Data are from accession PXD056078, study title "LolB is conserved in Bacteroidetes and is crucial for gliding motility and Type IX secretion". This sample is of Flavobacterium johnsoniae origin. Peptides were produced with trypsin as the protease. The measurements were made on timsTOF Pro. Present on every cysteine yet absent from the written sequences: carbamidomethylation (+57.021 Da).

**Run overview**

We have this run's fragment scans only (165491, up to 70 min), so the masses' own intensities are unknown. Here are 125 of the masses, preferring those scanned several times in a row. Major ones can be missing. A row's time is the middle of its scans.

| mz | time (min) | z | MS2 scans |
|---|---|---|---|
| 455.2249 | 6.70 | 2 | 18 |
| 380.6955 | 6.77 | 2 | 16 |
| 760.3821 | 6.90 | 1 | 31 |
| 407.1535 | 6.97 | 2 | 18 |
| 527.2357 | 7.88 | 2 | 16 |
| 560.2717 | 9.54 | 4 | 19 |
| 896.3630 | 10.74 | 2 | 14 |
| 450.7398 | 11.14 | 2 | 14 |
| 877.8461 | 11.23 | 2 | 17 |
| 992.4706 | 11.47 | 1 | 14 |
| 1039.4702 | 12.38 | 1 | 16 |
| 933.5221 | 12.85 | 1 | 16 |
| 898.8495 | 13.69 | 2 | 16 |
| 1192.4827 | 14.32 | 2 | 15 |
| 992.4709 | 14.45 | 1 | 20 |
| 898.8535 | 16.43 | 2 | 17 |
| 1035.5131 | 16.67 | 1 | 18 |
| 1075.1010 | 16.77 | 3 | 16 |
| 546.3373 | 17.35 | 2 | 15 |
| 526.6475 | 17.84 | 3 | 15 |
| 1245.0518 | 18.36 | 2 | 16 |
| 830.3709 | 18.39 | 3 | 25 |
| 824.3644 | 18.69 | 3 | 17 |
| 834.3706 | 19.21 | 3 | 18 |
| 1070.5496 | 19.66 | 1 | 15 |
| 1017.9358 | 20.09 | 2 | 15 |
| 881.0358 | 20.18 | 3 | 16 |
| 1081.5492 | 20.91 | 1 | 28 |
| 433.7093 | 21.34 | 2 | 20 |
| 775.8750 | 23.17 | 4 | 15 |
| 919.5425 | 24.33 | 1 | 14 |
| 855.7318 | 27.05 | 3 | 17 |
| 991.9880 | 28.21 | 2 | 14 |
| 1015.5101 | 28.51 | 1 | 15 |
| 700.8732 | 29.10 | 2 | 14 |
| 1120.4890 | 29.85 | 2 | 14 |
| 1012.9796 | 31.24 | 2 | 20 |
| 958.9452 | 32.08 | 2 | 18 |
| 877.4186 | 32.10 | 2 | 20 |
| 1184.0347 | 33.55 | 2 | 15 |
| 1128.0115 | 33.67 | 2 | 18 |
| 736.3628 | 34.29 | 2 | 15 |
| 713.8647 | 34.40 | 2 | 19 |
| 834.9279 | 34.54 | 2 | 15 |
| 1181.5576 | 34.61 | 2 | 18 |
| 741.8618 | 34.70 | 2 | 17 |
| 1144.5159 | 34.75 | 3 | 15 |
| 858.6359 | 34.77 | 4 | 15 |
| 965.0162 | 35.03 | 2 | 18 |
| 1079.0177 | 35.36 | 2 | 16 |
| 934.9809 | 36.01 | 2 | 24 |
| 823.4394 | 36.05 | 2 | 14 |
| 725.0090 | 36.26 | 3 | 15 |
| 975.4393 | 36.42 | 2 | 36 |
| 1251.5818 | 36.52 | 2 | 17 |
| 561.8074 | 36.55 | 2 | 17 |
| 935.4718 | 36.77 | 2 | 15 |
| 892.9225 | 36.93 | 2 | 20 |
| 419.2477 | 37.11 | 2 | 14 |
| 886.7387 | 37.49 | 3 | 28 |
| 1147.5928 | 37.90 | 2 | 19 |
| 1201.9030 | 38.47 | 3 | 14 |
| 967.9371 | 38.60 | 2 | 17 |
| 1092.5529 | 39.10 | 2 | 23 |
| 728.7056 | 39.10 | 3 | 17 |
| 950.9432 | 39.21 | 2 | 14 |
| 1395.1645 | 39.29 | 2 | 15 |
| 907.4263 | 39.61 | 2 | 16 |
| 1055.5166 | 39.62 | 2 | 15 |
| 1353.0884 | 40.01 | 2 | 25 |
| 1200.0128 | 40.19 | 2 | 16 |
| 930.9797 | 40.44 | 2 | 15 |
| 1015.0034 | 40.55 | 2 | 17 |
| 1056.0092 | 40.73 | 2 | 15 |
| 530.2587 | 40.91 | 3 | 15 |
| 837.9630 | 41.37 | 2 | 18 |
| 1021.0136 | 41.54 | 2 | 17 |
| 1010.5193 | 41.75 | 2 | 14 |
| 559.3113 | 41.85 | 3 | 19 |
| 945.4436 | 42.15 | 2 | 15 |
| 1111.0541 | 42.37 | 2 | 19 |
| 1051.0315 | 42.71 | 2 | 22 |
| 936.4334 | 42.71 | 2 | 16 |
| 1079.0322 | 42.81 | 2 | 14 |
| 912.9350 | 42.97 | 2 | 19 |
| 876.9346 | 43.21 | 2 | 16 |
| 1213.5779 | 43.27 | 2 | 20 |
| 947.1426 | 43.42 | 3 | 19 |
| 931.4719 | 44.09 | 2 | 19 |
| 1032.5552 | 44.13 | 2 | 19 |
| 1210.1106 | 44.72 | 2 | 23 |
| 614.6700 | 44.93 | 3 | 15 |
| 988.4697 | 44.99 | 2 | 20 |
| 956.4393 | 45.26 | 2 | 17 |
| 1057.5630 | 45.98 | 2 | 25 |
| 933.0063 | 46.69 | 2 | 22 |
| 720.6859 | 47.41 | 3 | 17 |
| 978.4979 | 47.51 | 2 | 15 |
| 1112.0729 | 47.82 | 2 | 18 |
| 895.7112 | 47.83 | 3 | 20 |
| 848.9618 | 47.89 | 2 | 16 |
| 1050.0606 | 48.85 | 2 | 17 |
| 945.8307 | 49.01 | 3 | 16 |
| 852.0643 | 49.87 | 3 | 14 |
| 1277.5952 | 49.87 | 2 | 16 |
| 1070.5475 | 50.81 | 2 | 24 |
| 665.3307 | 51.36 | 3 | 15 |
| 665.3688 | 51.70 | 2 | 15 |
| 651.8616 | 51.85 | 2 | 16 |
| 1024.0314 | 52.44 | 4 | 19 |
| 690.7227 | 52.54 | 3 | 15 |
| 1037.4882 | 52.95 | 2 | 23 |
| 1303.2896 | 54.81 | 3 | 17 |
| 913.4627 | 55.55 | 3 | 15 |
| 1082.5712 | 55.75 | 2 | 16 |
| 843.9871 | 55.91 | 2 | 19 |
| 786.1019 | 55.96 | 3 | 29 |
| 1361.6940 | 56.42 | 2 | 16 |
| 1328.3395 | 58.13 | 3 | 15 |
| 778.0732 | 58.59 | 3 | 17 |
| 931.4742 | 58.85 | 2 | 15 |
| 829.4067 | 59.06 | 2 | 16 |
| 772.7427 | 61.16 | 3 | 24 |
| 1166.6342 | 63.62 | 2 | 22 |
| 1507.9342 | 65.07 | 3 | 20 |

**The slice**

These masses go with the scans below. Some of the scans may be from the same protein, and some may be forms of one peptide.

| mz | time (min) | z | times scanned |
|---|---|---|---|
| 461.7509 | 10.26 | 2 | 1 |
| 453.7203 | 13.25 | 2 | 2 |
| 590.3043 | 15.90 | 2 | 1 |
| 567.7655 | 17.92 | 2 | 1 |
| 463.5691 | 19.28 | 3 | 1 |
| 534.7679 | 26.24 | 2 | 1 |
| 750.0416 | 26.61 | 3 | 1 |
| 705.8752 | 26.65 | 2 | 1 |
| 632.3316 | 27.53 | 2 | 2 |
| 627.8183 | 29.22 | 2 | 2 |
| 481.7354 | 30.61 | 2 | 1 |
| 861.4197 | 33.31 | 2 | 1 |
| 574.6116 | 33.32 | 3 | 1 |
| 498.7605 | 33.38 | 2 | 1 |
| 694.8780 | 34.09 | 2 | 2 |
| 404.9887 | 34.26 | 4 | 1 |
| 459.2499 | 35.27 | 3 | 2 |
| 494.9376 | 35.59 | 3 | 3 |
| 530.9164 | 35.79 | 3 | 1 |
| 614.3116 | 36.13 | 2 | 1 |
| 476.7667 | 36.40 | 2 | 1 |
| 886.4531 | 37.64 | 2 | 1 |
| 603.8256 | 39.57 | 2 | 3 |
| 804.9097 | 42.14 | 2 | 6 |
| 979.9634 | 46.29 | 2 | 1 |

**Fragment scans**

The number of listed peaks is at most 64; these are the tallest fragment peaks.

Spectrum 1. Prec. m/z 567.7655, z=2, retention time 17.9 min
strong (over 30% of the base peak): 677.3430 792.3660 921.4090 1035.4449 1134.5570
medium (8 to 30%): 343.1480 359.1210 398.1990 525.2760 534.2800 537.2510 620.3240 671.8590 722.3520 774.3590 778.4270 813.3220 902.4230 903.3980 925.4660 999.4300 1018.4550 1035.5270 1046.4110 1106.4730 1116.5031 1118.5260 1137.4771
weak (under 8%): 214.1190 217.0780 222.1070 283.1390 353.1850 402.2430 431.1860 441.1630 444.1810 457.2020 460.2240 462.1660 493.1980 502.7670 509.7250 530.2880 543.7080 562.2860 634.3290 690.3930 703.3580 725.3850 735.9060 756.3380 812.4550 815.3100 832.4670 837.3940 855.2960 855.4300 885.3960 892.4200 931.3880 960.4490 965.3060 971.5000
Identified fragments: y3 +NLR = 402.2430, y5 +SM = 620.3240, y6 +G = 677.3430, y7 +D = 792.3660, y8 +E = 921.4090, y9 +N = 1035.4449, b2 +VN = 214.1190, y7-18 = 774.3590, y8-18 = 903.3980, y9-17(2+) = 509.7250, b4-17 = 441.1630, int. NED = 359.1210
Candidate peptides:
1. VNEDGSMNLR [0.99]
From: Translocation and assembly module TamB C-terminal domain-containing protein (Fjoh_4592, A5FB26)

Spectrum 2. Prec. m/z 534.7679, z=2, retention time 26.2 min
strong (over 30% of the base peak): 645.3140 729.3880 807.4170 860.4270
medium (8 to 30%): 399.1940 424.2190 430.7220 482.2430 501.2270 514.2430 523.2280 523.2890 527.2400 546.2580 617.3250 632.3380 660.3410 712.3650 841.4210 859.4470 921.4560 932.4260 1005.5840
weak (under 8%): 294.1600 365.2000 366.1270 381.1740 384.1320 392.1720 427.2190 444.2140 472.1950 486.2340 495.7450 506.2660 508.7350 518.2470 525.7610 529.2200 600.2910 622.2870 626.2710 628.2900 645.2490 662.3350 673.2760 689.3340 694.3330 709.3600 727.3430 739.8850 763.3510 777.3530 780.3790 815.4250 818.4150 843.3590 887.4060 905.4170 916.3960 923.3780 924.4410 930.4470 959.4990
Identified fragments: y3 +YNK = 424.2190, y4 +V = 523.2890, y5 +H = 660.3410, y6 +F = 807.4170, y7 +N = 921.4560, b5 = 645.3140, y4-17 = 506.2660, b4-17 = 529.2200, b5-17 = 628.2900, parent-18(2+) = 525.7610, int. HVYN = 514.2430
Candidate peptides:
1. FNFHVYNK [0.99]
From: Translocation and assembly module TamB C-terminal domain-containing protein (Fjoh_4592, A5FB26)

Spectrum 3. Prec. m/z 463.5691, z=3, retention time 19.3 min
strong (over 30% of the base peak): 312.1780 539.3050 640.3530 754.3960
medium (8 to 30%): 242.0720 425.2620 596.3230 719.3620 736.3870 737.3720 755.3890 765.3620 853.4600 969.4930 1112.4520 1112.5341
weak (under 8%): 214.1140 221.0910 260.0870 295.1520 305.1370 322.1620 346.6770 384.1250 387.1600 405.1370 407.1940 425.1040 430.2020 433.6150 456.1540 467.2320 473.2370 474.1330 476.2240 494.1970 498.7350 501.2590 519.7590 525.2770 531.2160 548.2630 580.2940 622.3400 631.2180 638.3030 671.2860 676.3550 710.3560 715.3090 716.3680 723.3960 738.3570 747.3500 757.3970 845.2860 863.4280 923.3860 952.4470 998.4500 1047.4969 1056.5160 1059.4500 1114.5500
Identified fragments: y2 +HR = 312.1780, y3 +I = 425.2620, y4 +N = 539.3050, y5 +T = 640.3530, y6 +N = 754.3960, y7 +V = 853.4600, y11(2+) = 638.3030, y2-17 = 295.1520, y5-18 = 622.3400, y6-18 = 736.3870, y6-17 = 737.3720, y10-17(2+) = 548.2630, int. YG = 221.0910, int. GSD = 260.0870
Candidate peptides:
1. LYGSDVNTNIHR [0.99]
From: Translocation and assembly module TamB C-terminal domain-containing protein (Fjoh_4592, A5FB26)

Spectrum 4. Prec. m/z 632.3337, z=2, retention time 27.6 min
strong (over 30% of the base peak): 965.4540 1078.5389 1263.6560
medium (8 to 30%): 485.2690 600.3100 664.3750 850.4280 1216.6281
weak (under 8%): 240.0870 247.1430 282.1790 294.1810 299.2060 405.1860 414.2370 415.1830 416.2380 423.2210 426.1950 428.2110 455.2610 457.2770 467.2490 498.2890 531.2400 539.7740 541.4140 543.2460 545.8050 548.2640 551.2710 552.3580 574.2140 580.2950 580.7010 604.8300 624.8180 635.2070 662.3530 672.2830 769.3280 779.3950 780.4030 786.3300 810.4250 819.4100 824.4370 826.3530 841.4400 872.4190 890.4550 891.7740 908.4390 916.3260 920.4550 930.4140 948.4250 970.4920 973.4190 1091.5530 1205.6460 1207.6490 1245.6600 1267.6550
Identified fragments: y2 +FK = 294.1810, y3 +E = 423.2210, y5 +LQ = 664.3750, y6 +D = 779.3950, y7 +A = 850.4280, y8 +D = 965.4540, y9 +I = 1078.5389, y9(2+) = 539.7740, b3 +GKI = 299.2060, b4 +D = 414.2370, b5 +A = 485.2690, b6 +D = 600.3100, b8 +LQ = 841.4400, b9 +E = 970.4920, y8-17 = 948.4250, b3-17 = 282.1790, a5 = 457.2770, parent = 1263.6560, int. IDAD = 415.1830, int. ADLQ = 428.2110
Candidate peptides:
1. GKIDADLQEFK [0.99]
From: Translocation and assembly module TamB C-terminal domain-containing protein (Fjoh_4592, A5FB26)

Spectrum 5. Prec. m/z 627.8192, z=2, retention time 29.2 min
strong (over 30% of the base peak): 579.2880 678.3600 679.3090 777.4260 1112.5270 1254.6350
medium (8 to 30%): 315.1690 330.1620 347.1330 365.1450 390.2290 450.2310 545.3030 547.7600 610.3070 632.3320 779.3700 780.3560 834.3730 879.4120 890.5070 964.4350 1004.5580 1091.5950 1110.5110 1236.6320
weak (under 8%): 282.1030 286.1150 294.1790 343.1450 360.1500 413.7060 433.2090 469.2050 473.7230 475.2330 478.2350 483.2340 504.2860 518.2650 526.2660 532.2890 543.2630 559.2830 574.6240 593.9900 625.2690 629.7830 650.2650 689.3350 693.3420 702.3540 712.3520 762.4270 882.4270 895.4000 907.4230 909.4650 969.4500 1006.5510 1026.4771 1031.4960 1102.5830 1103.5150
Identified fragments: y2 +FK = 294.1790, y5 +NGN = 579.2880, y6 +V = 678.3600, y7 +V = 777.4260, y8 +I = 890.5070, y9 +N = 1004.5580, y10 +S = 1091.5950, b3 +YSN = 365.1450, b4 +I = 478.2350, b3-18 = 347.1330, b5-18 = 559.2830, int. NGN = 286.1150, int. SNI = 315.1690
Candidate peptides:
1. YSNIVVNGNFK [0.90]
From: Translocation and assembly module TamB C-terminal domain-containing protein (Fjoh_4592, A5FB26)
Probably co-isolated: AAFGQM(+15.99)SDAALR [z=2] - b5 = 475.2330, y5 = 545.3030, y6 = 632.3320, y7 = 779.3700

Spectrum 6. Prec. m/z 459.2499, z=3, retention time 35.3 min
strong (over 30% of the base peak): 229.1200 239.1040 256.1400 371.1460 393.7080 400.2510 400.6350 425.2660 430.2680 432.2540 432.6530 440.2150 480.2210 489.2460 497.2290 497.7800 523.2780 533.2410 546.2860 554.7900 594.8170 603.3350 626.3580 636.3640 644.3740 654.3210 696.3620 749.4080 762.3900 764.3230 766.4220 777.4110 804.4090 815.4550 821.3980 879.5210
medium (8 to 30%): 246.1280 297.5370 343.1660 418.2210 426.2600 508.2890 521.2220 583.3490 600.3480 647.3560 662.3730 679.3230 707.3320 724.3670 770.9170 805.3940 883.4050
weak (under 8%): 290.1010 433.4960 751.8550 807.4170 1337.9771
Identified fragments: y3 +HLR = 425.2660, y6 +NLN = 766.4220, y7 +L = 879.5210, y8(2+) +D = 497.7800, y9(2+) +N = 554.7900, b5 = 497.2290, b7 +LN = 724.3670, y6-17 = 749.4080, y9-17(2+) = 546.2860, b5-17 = 480.2210, b7-17 = 707.3320, int. LND = 343.1660, int. PLND = 440.2150
Candidate peptides:
1. GPLNDLNLNHLR [0.99]
From: Translocation and assembly module TamB C-terminal domain-containing protein (Fjoh_4592, A5FB26)

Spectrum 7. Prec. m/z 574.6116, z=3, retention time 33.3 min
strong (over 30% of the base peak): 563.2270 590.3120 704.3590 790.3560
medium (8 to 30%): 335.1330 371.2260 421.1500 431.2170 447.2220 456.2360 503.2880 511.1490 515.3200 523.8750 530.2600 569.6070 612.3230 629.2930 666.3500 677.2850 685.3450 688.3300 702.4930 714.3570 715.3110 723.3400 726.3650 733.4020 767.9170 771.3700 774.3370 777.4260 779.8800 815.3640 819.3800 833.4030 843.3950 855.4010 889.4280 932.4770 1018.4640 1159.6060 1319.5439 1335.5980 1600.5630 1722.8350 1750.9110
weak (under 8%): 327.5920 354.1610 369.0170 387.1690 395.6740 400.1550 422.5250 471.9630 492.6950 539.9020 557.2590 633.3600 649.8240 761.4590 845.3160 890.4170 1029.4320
Identified fragments: y4 = 503.2880, y5 +S = 590.3120, y6 +N = 704.3590, y7 +E = 833.4030, y8 +V = 932.4770, y10 +IN = 1159.6060, y13(2+) +DFH = 779.8800, b4 = 563.2270, b6 +IN = 790.3560, b6(2+) = 395.6740, b7 +V = 889.4280, b8 +E = 1018.4640, y3-17 = 371.2260, y13-17(2+) = 771.3700, b6-17(2+) = 387.1690, b12-18(2+) = 715.3110
Candidate peptides:
1. YDFHINVENSDLQK [0.99]
From: Translocation and assembly module TamB C-terminal domain-containing protein (Fjoh_4592, A5FB26)

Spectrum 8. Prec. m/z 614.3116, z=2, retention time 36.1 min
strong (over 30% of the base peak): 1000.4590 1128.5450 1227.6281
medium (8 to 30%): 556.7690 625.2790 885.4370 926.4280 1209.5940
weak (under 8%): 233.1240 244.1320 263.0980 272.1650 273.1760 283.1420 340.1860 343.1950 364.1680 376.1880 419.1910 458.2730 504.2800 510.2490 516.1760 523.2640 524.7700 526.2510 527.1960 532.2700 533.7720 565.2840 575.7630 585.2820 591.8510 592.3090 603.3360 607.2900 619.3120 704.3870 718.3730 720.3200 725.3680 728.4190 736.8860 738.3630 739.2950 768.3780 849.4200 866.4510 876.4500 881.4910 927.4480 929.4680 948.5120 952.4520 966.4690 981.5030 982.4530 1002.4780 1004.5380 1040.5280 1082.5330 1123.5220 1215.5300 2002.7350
Identified fragments: y4 = 510.2490, y5 +D = 625.2790, y6 +L = 738.3630, y7 +F = 885.4370, y8 +D = 1000.4590, y9 +K = 1128.5450, b3 +VKD = 343.1950, b6 +FLD = 718.3730, y2-18 = 244.1320, y8-18 = 982.4530, int. KDFL = 504.2800
Candidate peptides:
1. VKDFLDFTDK [0.90]
From: Translocation and assembly module TamB C-terminal domain-containing protein (Fjoh_4592, A5FB26)

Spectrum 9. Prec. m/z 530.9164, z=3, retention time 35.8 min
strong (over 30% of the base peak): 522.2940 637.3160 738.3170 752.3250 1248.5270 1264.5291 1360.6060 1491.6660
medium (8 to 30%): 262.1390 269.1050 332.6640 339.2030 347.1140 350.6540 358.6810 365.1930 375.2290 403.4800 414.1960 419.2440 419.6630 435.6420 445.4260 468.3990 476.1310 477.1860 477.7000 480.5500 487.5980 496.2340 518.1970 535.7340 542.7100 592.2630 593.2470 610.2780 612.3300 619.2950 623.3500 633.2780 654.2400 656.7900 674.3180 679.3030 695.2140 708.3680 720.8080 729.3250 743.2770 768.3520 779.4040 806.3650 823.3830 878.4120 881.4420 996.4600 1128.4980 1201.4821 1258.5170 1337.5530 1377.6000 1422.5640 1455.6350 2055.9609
Identified fragments: y2 +DK = 262.1390, y3 +I = 375.2290, y4 +F = 522.2940, y5 +D = 637.3160, y6 +M = 768.3520, y8 +NN = 996.4600, y10 +HM = 1264.5291, y12 +NL = 1491.6660, b7 = 823.3830, y11-17 = 1360.6060, b7-17 = 806.3650, b11-17(2+) = 656.7900, int. NLH = 365.1930, int. NLHM = 496.2340
Candidate peptides:
1. VNLHMNNMDFIDK [0.99]
From: Translocation and assembly module TamB C-terminal domain-containing protein (Fjoh_4592, A5FB26)

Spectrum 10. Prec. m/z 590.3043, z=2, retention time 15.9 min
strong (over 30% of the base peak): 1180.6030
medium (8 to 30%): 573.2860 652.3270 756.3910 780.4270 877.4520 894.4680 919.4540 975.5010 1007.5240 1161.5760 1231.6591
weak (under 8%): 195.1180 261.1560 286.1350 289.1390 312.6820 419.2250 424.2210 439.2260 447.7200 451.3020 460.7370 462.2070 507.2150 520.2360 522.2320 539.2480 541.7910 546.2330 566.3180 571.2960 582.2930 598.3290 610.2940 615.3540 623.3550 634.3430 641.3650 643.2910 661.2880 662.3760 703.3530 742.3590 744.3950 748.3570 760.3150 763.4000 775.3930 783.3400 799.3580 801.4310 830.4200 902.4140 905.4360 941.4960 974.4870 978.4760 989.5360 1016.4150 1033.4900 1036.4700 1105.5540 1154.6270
Identified fragments: y2 +NK = 261.1560, y3 +Y = 424.2210, y4 +D = 539.2480, y5 +L = 652.3270, y6 +K = 780.4270, y7 +N = 894.4680, b6 = 641.3650, b7 +D = 756.3910, b8 +Y = 919.4540, b9 +N = 1033.4900, y6-17 = 763.4000, y7-17 = 877.4520, y7-17(2+) = 439.2260, y8-18 = 989.5360, y9-17 = 1105.5540, b6-18 = 623.3550
Candidate peptides:
1. GDINKLDYNK [0.99]
From: Translocation and assembly module TamB C-terminal domain-containing protein (Fjoh_4592, A5FB26)

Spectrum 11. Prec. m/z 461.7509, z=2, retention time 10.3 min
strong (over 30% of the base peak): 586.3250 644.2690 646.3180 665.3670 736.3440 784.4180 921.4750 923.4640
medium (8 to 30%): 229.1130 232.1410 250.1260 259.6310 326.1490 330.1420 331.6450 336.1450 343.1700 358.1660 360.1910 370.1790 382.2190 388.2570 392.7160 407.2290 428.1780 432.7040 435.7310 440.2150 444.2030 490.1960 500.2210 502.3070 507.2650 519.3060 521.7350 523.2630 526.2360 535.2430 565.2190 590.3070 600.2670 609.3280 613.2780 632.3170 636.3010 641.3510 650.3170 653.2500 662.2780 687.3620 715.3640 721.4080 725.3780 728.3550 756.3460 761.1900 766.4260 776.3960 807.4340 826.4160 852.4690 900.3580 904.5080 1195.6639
Identified fragments: y3 +LQK = 388.2570, y4 +N = 502.3070, y5 +Y = 665.3670, b4 = 535.2430, b6 +LQ = 776.3960
Candidate peptides:
1. EKYNLQK [0.50]
From: Translocation and assembly module TamB C-terminal domain-containing protein (Fjoh_4592, A5FB26), if the peptide is right

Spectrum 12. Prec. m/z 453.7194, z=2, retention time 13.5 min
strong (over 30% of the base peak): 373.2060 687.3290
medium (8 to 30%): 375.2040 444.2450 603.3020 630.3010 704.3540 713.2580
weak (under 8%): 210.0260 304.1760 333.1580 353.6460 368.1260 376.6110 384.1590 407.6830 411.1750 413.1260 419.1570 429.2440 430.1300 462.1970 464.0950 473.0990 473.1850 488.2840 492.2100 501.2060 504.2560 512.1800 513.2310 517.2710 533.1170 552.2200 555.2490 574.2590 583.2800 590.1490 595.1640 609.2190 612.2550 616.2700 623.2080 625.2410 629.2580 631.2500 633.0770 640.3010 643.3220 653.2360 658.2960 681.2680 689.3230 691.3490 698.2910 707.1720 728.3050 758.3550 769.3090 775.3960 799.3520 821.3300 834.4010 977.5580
Identified fragments: y4 = 375.2040, y5 +L = 488.2840, y6 +D = 603.3020, y7 +T = 704.3540, y8 +A = 775.3960, b4 = 419.1570, y7-17 = 687.3290, y8-17 = 758.3550
Candidate peptides:
1. MATDLGNGK [0.99]
From: Translocation and assembly module TamB C-terminal domain-containing protein (Fjoh_4592, A5FB26)
Probably co-isolated: AFGGEAPEK [z=2] - b4 = 333.1580, y3 = 373.2060, y4 = 444.2450, b5 = 462.1970, y8 = 834.4010

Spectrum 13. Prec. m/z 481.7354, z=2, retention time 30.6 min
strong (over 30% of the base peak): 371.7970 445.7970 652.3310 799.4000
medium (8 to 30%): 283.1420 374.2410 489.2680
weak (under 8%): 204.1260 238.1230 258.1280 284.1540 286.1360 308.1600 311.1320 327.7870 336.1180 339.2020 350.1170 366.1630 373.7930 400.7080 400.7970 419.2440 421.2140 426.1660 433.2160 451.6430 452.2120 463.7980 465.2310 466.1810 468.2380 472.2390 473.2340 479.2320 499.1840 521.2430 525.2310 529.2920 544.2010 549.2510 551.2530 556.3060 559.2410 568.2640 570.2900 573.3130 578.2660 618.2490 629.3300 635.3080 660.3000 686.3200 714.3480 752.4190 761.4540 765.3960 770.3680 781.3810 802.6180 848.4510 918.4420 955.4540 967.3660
Identified fragments: y4 = 374.2410, y5 +D = 489.2680, y6 +Y = 652.3310, y7 +F = 799.4000, y5-17 = 472.2390, y6-17 = 635.3080, y7-18 = 781.3810, a2 = 283.1420, int. YDG = 336.1180, int. FYD = 426.1660
Candidate peptides:
1. YFYDGLGK [0.99]
From: Translocation and assembly module TamB C-terminal domain-containing protein (Fjoh_4592, A5FB26)

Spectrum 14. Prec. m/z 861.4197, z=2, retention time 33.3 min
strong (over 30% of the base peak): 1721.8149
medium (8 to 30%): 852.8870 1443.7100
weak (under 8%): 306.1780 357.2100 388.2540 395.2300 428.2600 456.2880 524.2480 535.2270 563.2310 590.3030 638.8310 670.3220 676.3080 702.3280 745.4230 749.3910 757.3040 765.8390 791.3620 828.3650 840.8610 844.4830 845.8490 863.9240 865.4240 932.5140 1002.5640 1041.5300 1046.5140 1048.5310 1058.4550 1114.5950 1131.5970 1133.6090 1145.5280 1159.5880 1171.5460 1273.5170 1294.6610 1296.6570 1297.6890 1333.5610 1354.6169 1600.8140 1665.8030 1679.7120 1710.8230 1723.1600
Same neutral mass as scan 7, in a different charge state and at about the same time. Recurring here: that scan's b4, y5 and y10.
Identified fragments: y3 +LQK = 388.2540, y5 +SD = 590.3030, y9 = 1046.5140, y10 +I = 1159.5880, y11 +H = 1296.6570, y12 +F = 1443.7100, b4 = 563.2310, b5 +I = 676.3080, a4 = 535.2270, parent-17(2+) = 852.8870, parent = 1721.8149
Candidate peptides:
1. YDFHINVENSDLQK [0.90]
From: Translocation and assembly module TamB C-terminal domain-containing protein (Fjoh_4592, A5FB26)
Probably co-isolated: NIAQYEASVSNNVAIK [z=2] - y7 = 745.4230, y8 = 844.4830, y11 = 1131.5970, y12 = 1294.6610

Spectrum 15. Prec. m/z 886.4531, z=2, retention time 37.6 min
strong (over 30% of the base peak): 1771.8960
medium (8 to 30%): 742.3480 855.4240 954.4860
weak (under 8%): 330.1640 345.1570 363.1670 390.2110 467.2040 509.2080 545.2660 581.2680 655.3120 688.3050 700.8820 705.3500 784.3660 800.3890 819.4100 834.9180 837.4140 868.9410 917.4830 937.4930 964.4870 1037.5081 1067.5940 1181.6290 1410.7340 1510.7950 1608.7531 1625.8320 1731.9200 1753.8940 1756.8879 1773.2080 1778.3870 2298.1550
Identified fragments: y5 = 655.3120, y6 +S = 742.3480, y7 +L = 855.4240, y8 +V = 954.4860, y9 +I = 1067.5940, y10 +N = 1181.6290, y13 +TID = 1510.7950, b3 +NFT = 363.1670, b8 = 917.4830, y7-18 = 837.4140, b3-18 = 345.1570, b6-17 = 688.3050, b7-18 = 800.3890, b14-17 = 1608.7531, parent = 1771.8960, int. TID = 330.1640, int. HENQ = 509.2080
Candidate peptides:
1. NFTIDNIVLSHENQK [0.99]
From: Translocation and assembly module TamB C-terminal domain-containing protein (Fjoh_4592, A5FB26)

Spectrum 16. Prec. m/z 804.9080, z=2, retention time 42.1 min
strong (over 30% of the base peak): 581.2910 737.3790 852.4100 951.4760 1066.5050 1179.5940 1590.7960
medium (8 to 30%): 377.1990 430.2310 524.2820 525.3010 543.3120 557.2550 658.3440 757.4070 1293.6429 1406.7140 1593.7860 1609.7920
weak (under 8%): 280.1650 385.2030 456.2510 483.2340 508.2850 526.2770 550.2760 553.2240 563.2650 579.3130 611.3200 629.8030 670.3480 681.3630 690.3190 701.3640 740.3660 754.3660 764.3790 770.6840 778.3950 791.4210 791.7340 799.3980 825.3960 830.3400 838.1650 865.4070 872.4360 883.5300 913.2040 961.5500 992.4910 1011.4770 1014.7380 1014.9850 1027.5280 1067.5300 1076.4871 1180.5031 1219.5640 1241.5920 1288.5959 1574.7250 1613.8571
Identified fragments: y3 +TEK = 377.1990, y5 +GF = 581.2910, y7 +GV = 737.3790, y8 +D = 852.4100, y9 +V = 951.4760, y10 +D = 1066.5050, y11 +L = 1179.5940, y12 +N = 1293.6429, y13 +L = 1406.7140, b4 = 430.2310, b5 +L = 543.3120, b6 +D = 658.3440, b7 +V = 757.4070, b8 +D = 872.4360, b5-18 = 525.3010, b11-18 = 1067.5300
Candidate peptides:
1. TTLNLDVDGVGFTEK [0.99]
From: Translocation and assembly module TamB C-terminal domain-containing protein (Fjoh_4592, A5FB26)

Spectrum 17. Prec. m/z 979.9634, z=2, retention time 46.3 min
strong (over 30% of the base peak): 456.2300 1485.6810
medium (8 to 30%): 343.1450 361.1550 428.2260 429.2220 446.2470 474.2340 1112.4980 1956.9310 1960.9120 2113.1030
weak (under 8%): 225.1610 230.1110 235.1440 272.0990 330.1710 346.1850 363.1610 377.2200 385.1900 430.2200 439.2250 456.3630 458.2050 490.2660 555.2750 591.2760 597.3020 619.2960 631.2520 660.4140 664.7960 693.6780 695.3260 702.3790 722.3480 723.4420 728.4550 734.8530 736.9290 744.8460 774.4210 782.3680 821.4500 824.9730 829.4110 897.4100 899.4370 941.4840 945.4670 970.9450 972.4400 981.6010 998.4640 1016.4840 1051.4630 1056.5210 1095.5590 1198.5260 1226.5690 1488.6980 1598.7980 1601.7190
Identified fragments: y4 = 490.2660, y5 +E = 619.2960, y6 +Y = 782.3680, y7 +D = 897.4100, y9 +NT = 1112.4980, y12 +PYL = 1485.6810, y13 +I = 1598.7980, b4 = 361.1550, b5 +I = 474.2340, b4-18 = 343.1450, b5-18 = 456.2300, a5 = 446.2470, parent-18(2+) = 970.9450
Candidate peptides:
1. AGMTIPYLNTDYELSDR [0.90]
From: Translocation and assembly module TamB C-terminal domain-containing protein (Fjoh_4592, A5FB26)

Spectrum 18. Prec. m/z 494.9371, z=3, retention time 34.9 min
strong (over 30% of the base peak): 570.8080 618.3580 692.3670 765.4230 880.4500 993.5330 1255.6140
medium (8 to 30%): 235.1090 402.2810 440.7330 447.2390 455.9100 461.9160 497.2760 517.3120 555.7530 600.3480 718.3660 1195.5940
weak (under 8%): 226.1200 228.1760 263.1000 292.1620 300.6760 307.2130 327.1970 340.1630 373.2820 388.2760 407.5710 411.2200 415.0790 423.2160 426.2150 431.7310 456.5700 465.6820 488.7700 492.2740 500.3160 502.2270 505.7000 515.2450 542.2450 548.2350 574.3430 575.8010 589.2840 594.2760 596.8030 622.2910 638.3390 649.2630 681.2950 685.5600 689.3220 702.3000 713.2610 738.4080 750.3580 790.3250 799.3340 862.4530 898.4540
Relative to scan 8, the neutral mass is about 255.18 Da heavier. Recurring here: that scan's b6. Moved by the same mass: that scan's y4 to 765.4230 (y6 here), y5 to 880.4500 (y7 here), y6 to 993.5330 (y8 here), y8 to 1255.6140 (y10 here).
Identified fragments: y3 +KVR = 402.2810, y4 +D = 517.3120, y5 +T = 618.3580, y6 +F = 765.4230, y7 +D = 880.4500, y7(2+) = 440.7330, y8 +L = 993.5330, y8(2+) = 497.2760, y9(2+) +F = 570.8080, y10 +D = 1255.6140, y11(2+) +K = 692.3670, y11(3+) = 461.9160, b6 = 718.3660, y5-18 = 600.3480, y5-18(2+) = 300.6760, y7-18 = 862.4530, y7-18(2+) = 431.7310, b10-17(2+) = 596.8030, int. DF-28 = 235.1090, int. DF = 263.1000
Candidate peptides:
1. VKDFLDFTDKVR [0.99]
From: Translocation and assembly module TamB C-terminal domain-containing protein (Fjoh_4592, A5FB26)

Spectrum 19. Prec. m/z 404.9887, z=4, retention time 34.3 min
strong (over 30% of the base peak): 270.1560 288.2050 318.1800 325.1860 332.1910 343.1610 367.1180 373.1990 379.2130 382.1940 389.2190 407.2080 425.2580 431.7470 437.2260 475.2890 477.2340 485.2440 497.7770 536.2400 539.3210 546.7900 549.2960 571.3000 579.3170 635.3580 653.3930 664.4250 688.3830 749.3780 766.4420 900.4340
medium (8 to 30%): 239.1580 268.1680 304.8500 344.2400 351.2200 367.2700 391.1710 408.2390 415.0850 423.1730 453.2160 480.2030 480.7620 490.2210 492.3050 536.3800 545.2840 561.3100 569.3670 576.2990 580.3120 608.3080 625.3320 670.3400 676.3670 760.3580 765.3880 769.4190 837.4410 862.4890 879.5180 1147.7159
Compared with scan 6, the neutral mass is about 241.20 Da heavier. Recurring here: that scan's y3, y7 and y8(2+).
Identified fragments: y2 +LR = 288.2050, y3 +H = 425.2580, y4(2+) +N = 270.1560, y6 +NL = 766.4420, y7 +L = 879.5180, y8(2+) +D = 497.7770, y8(3+) = 332.1910, y12(2+) = 688.3830, y3-17 = 408.2390, y5-17 = 635.3580, y5-17(2+) = 318.1800, y7-17 = 862.4890, y7-17(2+) = 431.7470, int. GPL = 268.1680, int. PLN = 325.1860, int. LND = 343.1610
Candidate peptides:
1. IKGPLNDLNLNHLR [0.99]
From: Translocation and assembly module TamB C-terminal domain-containing protein (Fjoh_4592, A5FB26)

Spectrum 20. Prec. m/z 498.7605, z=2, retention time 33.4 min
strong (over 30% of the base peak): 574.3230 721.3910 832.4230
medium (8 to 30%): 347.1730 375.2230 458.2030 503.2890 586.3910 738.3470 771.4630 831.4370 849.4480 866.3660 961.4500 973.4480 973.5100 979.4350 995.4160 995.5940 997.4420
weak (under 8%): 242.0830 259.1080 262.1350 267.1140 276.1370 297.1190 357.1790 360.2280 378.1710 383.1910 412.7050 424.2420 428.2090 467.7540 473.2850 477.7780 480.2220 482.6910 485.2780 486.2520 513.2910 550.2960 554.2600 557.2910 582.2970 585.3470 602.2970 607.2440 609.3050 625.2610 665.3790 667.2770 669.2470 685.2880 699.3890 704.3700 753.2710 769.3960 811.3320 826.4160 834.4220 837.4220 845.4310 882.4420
Identified fragments: y2 +DK = 262.1350, y3 +L = 375.2230, y4 +Q = 503.2890, y5 +A = 574.3230, y6 +F = 721.3910, y7 +Q = 849.4480, b2 +FQ = 276.1370, y4-18 = 485.2780, y4-17 = 486.2520, y5-17 = 557.2910, y6-17 = 704.3700, y7-18 = 831.4370, y7-17 = 832.4230, b2-17 = 259.1080, int. QFA = 347.1730, int. QLD = 357.1790
Candidate peptides:
1. FQFAQLDK [0.99]
From: Translocation and assembly module TamB C-terminal domain-containing protein (Fjoh_4592, A5FB26)

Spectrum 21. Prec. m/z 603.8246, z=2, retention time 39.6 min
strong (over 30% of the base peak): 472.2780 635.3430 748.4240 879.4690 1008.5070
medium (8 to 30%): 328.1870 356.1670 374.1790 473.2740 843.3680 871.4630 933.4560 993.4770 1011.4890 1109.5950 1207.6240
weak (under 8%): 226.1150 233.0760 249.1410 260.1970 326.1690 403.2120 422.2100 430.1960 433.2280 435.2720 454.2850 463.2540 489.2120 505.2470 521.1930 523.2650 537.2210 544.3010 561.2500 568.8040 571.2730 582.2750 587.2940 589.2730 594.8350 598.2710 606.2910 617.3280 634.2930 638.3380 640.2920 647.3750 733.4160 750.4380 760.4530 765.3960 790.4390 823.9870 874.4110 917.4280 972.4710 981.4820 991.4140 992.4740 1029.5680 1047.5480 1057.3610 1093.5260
Identified fragments: y2 +LK = 260.1970, y4 +PD = 472.2780, y5 +Y = 635.3430, y6 +L = 748.4240, y7 +M = 879.4690, y8 +E = 1008.5070, b3 +VVE = 328.1870, y5-18 = 617.3280, int. PDL = 326.1690, int. MLYP = 505.2470
Candidate peptides:
1. VVEMLYPDLK [0.99]
From: Translocation and assembly module TamB C-terminal domain-containing protein (Fjoh_4592, A5FB26)

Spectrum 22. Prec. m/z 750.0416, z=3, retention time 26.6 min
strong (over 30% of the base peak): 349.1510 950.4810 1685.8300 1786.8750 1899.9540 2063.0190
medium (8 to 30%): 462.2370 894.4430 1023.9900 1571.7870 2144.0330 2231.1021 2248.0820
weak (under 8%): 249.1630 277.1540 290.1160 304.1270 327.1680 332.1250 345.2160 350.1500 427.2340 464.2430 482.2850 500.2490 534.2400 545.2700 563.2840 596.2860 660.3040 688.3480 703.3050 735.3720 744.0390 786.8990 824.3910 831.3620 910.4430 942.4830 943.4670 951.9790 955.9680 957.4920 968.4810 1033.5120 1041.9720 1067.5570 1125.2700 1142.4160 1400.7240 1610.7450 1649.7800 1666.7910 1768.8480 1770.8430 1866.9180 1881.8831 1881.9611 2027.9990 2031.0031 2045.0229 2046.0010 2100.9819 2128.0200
Identified fragments: y3 +TPK = 345.2160, y7(2+) = 427.2340, y8 +D = 968.4810, y9 +V = 1067.5570, y12 +FSV = 1400.7240, y14 +GN = 1571.7870, y15 +N = 1685.8300, y16 +T = 1786.8750, y17 +I = 1899.9540, y17(2+) = 950.4810, y18 +Y = 2063.0190, y18(3+) = 688.3480, b3 +NAY = 349.1510, b4 +I = 462.2370, b5 +T = 563.2840, y16-18 = 1768.8480, y17-18 = 1881.9611, y18-18 = 2045.0229, y18-17 = 2046.0010, b3-17 = 332.1250, b5-18 = 545.2700, b6-17 = 660.3040, b8-17 = 831.3620, parent-18(3+) = 744.0390, int. YI-28 = 249.1630, int. YI = 277.1540
Candidate peptides:
1. NAYITNGNFSVVDENKHTPK [0.99]
From: Translocation and assembly module TamB C-terminal domain-containing protein (Fjoh_4592, A5FB26)

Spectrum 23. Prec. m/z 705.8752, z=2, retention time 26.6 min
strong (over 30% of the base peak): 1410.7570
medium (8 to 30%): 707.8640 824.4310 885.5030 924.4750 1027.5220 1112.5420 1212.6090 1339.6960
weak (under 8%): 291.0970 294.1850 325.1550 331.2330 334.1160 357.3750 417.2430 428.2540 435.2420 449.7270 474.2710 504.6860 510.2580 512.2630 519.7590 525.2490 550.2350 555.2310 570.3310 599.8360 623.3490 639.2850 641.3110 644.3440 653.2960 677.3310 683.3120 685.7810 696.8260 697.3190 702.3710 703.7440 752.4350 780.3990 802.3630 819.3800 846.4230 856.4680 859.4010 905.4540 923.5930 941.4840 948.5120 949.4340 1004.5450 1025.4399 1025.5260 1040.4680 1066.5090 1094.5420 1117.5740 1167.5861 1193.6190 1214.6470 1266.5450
Identified fragments: y2 +FK = 294.1850, y4 +TD = 510.2580, y8 = 924.4750, y9 +T = 1025.5260, y10 +S = 1112.5420, y12 +KV = 1339.6960, b11 = 1117.5740, y10-18 = 1094.5420, y11-18 = 1193.6190, b6-18 = 570.3310, parent = 1410.7570
Candidate peptides:
1. AKVSTTALETDFK [0.99]
From: Translocation and assembly module TamB C-terminal domain-containing protein (Fjoh_4592, A5FB26)

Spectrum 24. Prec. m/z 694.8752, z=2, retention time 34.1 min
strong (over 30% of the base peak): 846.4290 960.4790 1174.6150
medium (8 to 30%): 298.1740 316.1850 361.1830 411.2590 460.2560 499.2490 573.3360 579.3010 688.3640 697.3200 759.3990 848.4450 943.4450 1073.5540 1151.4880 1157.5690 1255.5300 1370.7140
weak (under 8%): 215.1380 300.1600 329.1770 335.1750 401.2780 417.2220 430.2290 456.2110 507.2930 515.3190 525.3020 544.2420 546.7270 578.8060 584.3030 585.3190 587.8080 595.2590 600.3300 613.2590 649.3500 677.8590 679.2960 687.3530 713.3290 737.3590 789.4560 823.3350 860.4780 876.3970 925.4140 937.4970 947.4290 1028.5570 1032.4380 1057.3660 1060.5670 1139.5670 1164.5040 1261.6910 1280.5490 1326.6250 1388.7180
Identified fragments: y3 +EGR = 361.1830, y4 +V = 460.2560, y5 +I = 573.3360, y6 +D = 688.3640, y7 +A = 759.3990, y8 +S = 846.4290, y9 +N = 960.4790, y10 +I = 1073.5540, y11 +T = 1174.6150, y11(2+) = 587.8080, b2 +TI = 215.1380, b3 +T = 316.1850, b10 = 1028.5570, y9-17 = 943.4450, y11-17 = 1157.5690, y11-18(2+) = 578.8060, y11-17(2+) = 579.3010, b3-18 = 298.1740, b4-18 = 411.2590, b5-18 = 525.3020
Candidate peptides:
1. TITINSADIVEGR [0.99]
From: Translocation and assembly module TamB C-terminal domain-containing protein (Fjoh_4592, A5FB26)

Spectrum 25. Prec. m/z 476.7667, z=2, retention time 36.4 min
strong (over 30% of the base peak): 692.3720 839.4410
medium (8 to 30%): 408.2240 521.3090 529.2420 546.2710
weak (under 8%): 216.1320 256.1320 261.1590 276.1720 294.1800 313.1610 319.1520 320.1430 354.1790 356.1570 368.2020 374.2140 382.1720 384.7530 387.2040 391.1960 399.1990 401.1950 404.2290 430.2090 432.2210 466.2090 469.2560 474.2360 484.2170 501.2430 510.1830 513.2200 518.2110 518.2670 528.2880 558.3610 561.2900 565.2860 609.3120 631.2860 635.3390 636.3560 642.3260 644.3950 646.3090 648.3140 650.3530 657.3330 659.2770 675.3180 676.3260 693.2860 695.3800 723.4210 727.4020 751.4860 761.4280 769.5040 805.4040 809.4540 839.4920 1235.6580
Identified fragments: y2 +FK = 294.1800, y3 +N = 408.2240, y4 +I = 521.3090, y6 +GN = 692.3720, y7 +F = 839.4410, b2 +IF = 261.1590, b4 +GN = 432.2210, y2-18 = 276.1720, y3-17 = 391.1960, b5-17 = 528.2880, b6-17 = 642.3260, a4 = 404.2290, int. GNIN = 399.1990
Candidate peptides:
1. IFGNINFK [0.99]
From: Translocation and assembly module TamB C-terminal domain-containing protein (Fjoh_4592, A5FB26)

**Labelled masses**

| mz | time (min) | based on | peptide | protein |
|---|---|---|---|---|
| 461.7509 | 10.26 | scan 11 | EKYNLQK (uncertain) | Translocation and assembly module TamB C-terminal domain-containing protein (A5FB26), if the peptide is right |
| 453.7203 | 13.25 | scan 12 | MATDLGNGK | Translocation and assembly module TamB C-terminal domain-containing protein (A5FB26) |
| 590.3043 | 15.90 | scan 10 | GDINKLDYNK | Translocation and assembly module TamB C-terminal domain-containing protein (A5FB26) |
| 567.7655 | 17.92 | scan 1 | VNEDGSMNLR | Translocation and assembly module TamB C-terminal domain-containing protein (A5FB26) |
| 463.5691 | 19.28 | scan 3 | LYGSDVNTNIHR | Translocation and assembly module TamB C-terminal domain-containing protein (A5FB26) |
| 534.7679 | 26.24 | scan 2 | FNFHVYNK | Translocation and assembly module TamB C-terminal domain-containing protein (A5FB26) |
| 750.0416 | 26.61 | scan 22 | NAYITNGNFSVVDENKHTPK | Translocation and assembly module TamB C-terminal domain-containing protein (A5FB26) |
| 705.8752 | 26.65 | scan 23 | AKVSTTALETDFK | Translocation and assembly module TamB C-terminal domain-containing protein (A5FB26) |
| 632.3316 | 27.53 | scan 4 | GKIDADLQEFK | Translocation and assembly module TamB C-terminal domain-containing protein (A5FB26) |
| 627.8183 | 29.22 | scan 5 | YSNIVVNGNFK | Translocation and assembly module TamB C-terminal domain-containing protein (A5FB26) |
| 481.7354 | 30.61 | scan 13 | YFYDGLGK | Translocation and assembly module TamB C-terminal domain-containing protein (A5FB26) |
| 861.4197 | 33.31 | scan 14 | YDFHINVENSDLQK | Translocation and assembly module TamB C-terminal domain-containing protein (A5FB26) |
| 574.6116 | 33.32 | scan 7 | YDFHINVENSDLQK | Translocation and assembly module TamB C-terminal domain-containing protein (A5FB26) |
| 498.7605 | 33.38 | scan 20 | FQFAQLDK | Translocation and assembly module TamB C-terminal domain-containing protein (A5FB26) |
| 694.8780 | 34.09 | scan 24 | TITINSADIVEGR | Translocation and assembly module TamB C-terminal domain-containing protein (A5FB26) |
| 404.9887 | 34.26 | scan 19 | IKGPLNDLNLNHLR | Translocation and assembly module TamB C-terminal domain-containing protein (A5FB26) |
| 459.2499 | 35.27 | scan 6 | GPLNDLNLNHLR | Translocation and assembly module TamB C-terminal domain-containing protein (A5FB26) |
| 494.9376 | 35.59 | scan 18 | VKDFLDFTDKVR | Translocation and assembly module TamB C-terminal domain-containing protein (A5FB26) |
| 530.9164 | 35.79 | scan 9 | VNLHMNNMDFIDK | Translocation and assembly module TamB C-terminal domain-containing protein (A5FB26) |
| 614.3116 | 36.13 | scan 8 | VKDFLDFTDK | Translocation and assembly module TamB C-terminal domain-containing protein (A5FB26) |
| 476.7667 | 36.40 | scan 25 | IFGNINFK | Translocation and assembly module TamB C-terminal domain-containing protein (A5FB26) |
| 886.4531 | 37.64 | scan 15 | NFTIDNIVLSHENQK | Translocation and assembly module TamB C-terminal domain-containing protein (A5FB26) |
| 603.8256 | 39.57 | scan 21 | VVEMLYPDLK | Translocation and assembly module TamB C-terminal domain-containing protein (A5FB26) |
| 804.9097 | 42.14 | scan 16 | TTLNLDVDGVGFTEK | Translocation and assembly module TamB C-terminal domain-containing protein (A5FB26) |
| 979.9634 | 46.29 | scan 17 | AGMTIPYLNTDYELSDR | Translocation and assembly module TamB C-terminal domain-containing protein (A5FB26) |

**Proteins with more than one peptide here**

- Scans 1, 2, 3, 4, 5, 6, 7, 8, 9, 10, 12, 13, 14, 15, 16, 17, 18, 19, 20, 21, 22, 23, 24 and 25: 23 peptides of Translocation and assembly module TamB C-terminal domain-containing protein (Fjoh_4592, A5FB26). These scans cover residues 134-153, 169-180, 229-240, 257-264, 274-287, 296-303, 357-391, 417-431, 439-448, 451-461, 493-506, 569-581, 586-593, 619-636, 645-655, 780-794, 963-979 and 1382-1391 of its 1494 residues. Scan 11 may belong here too.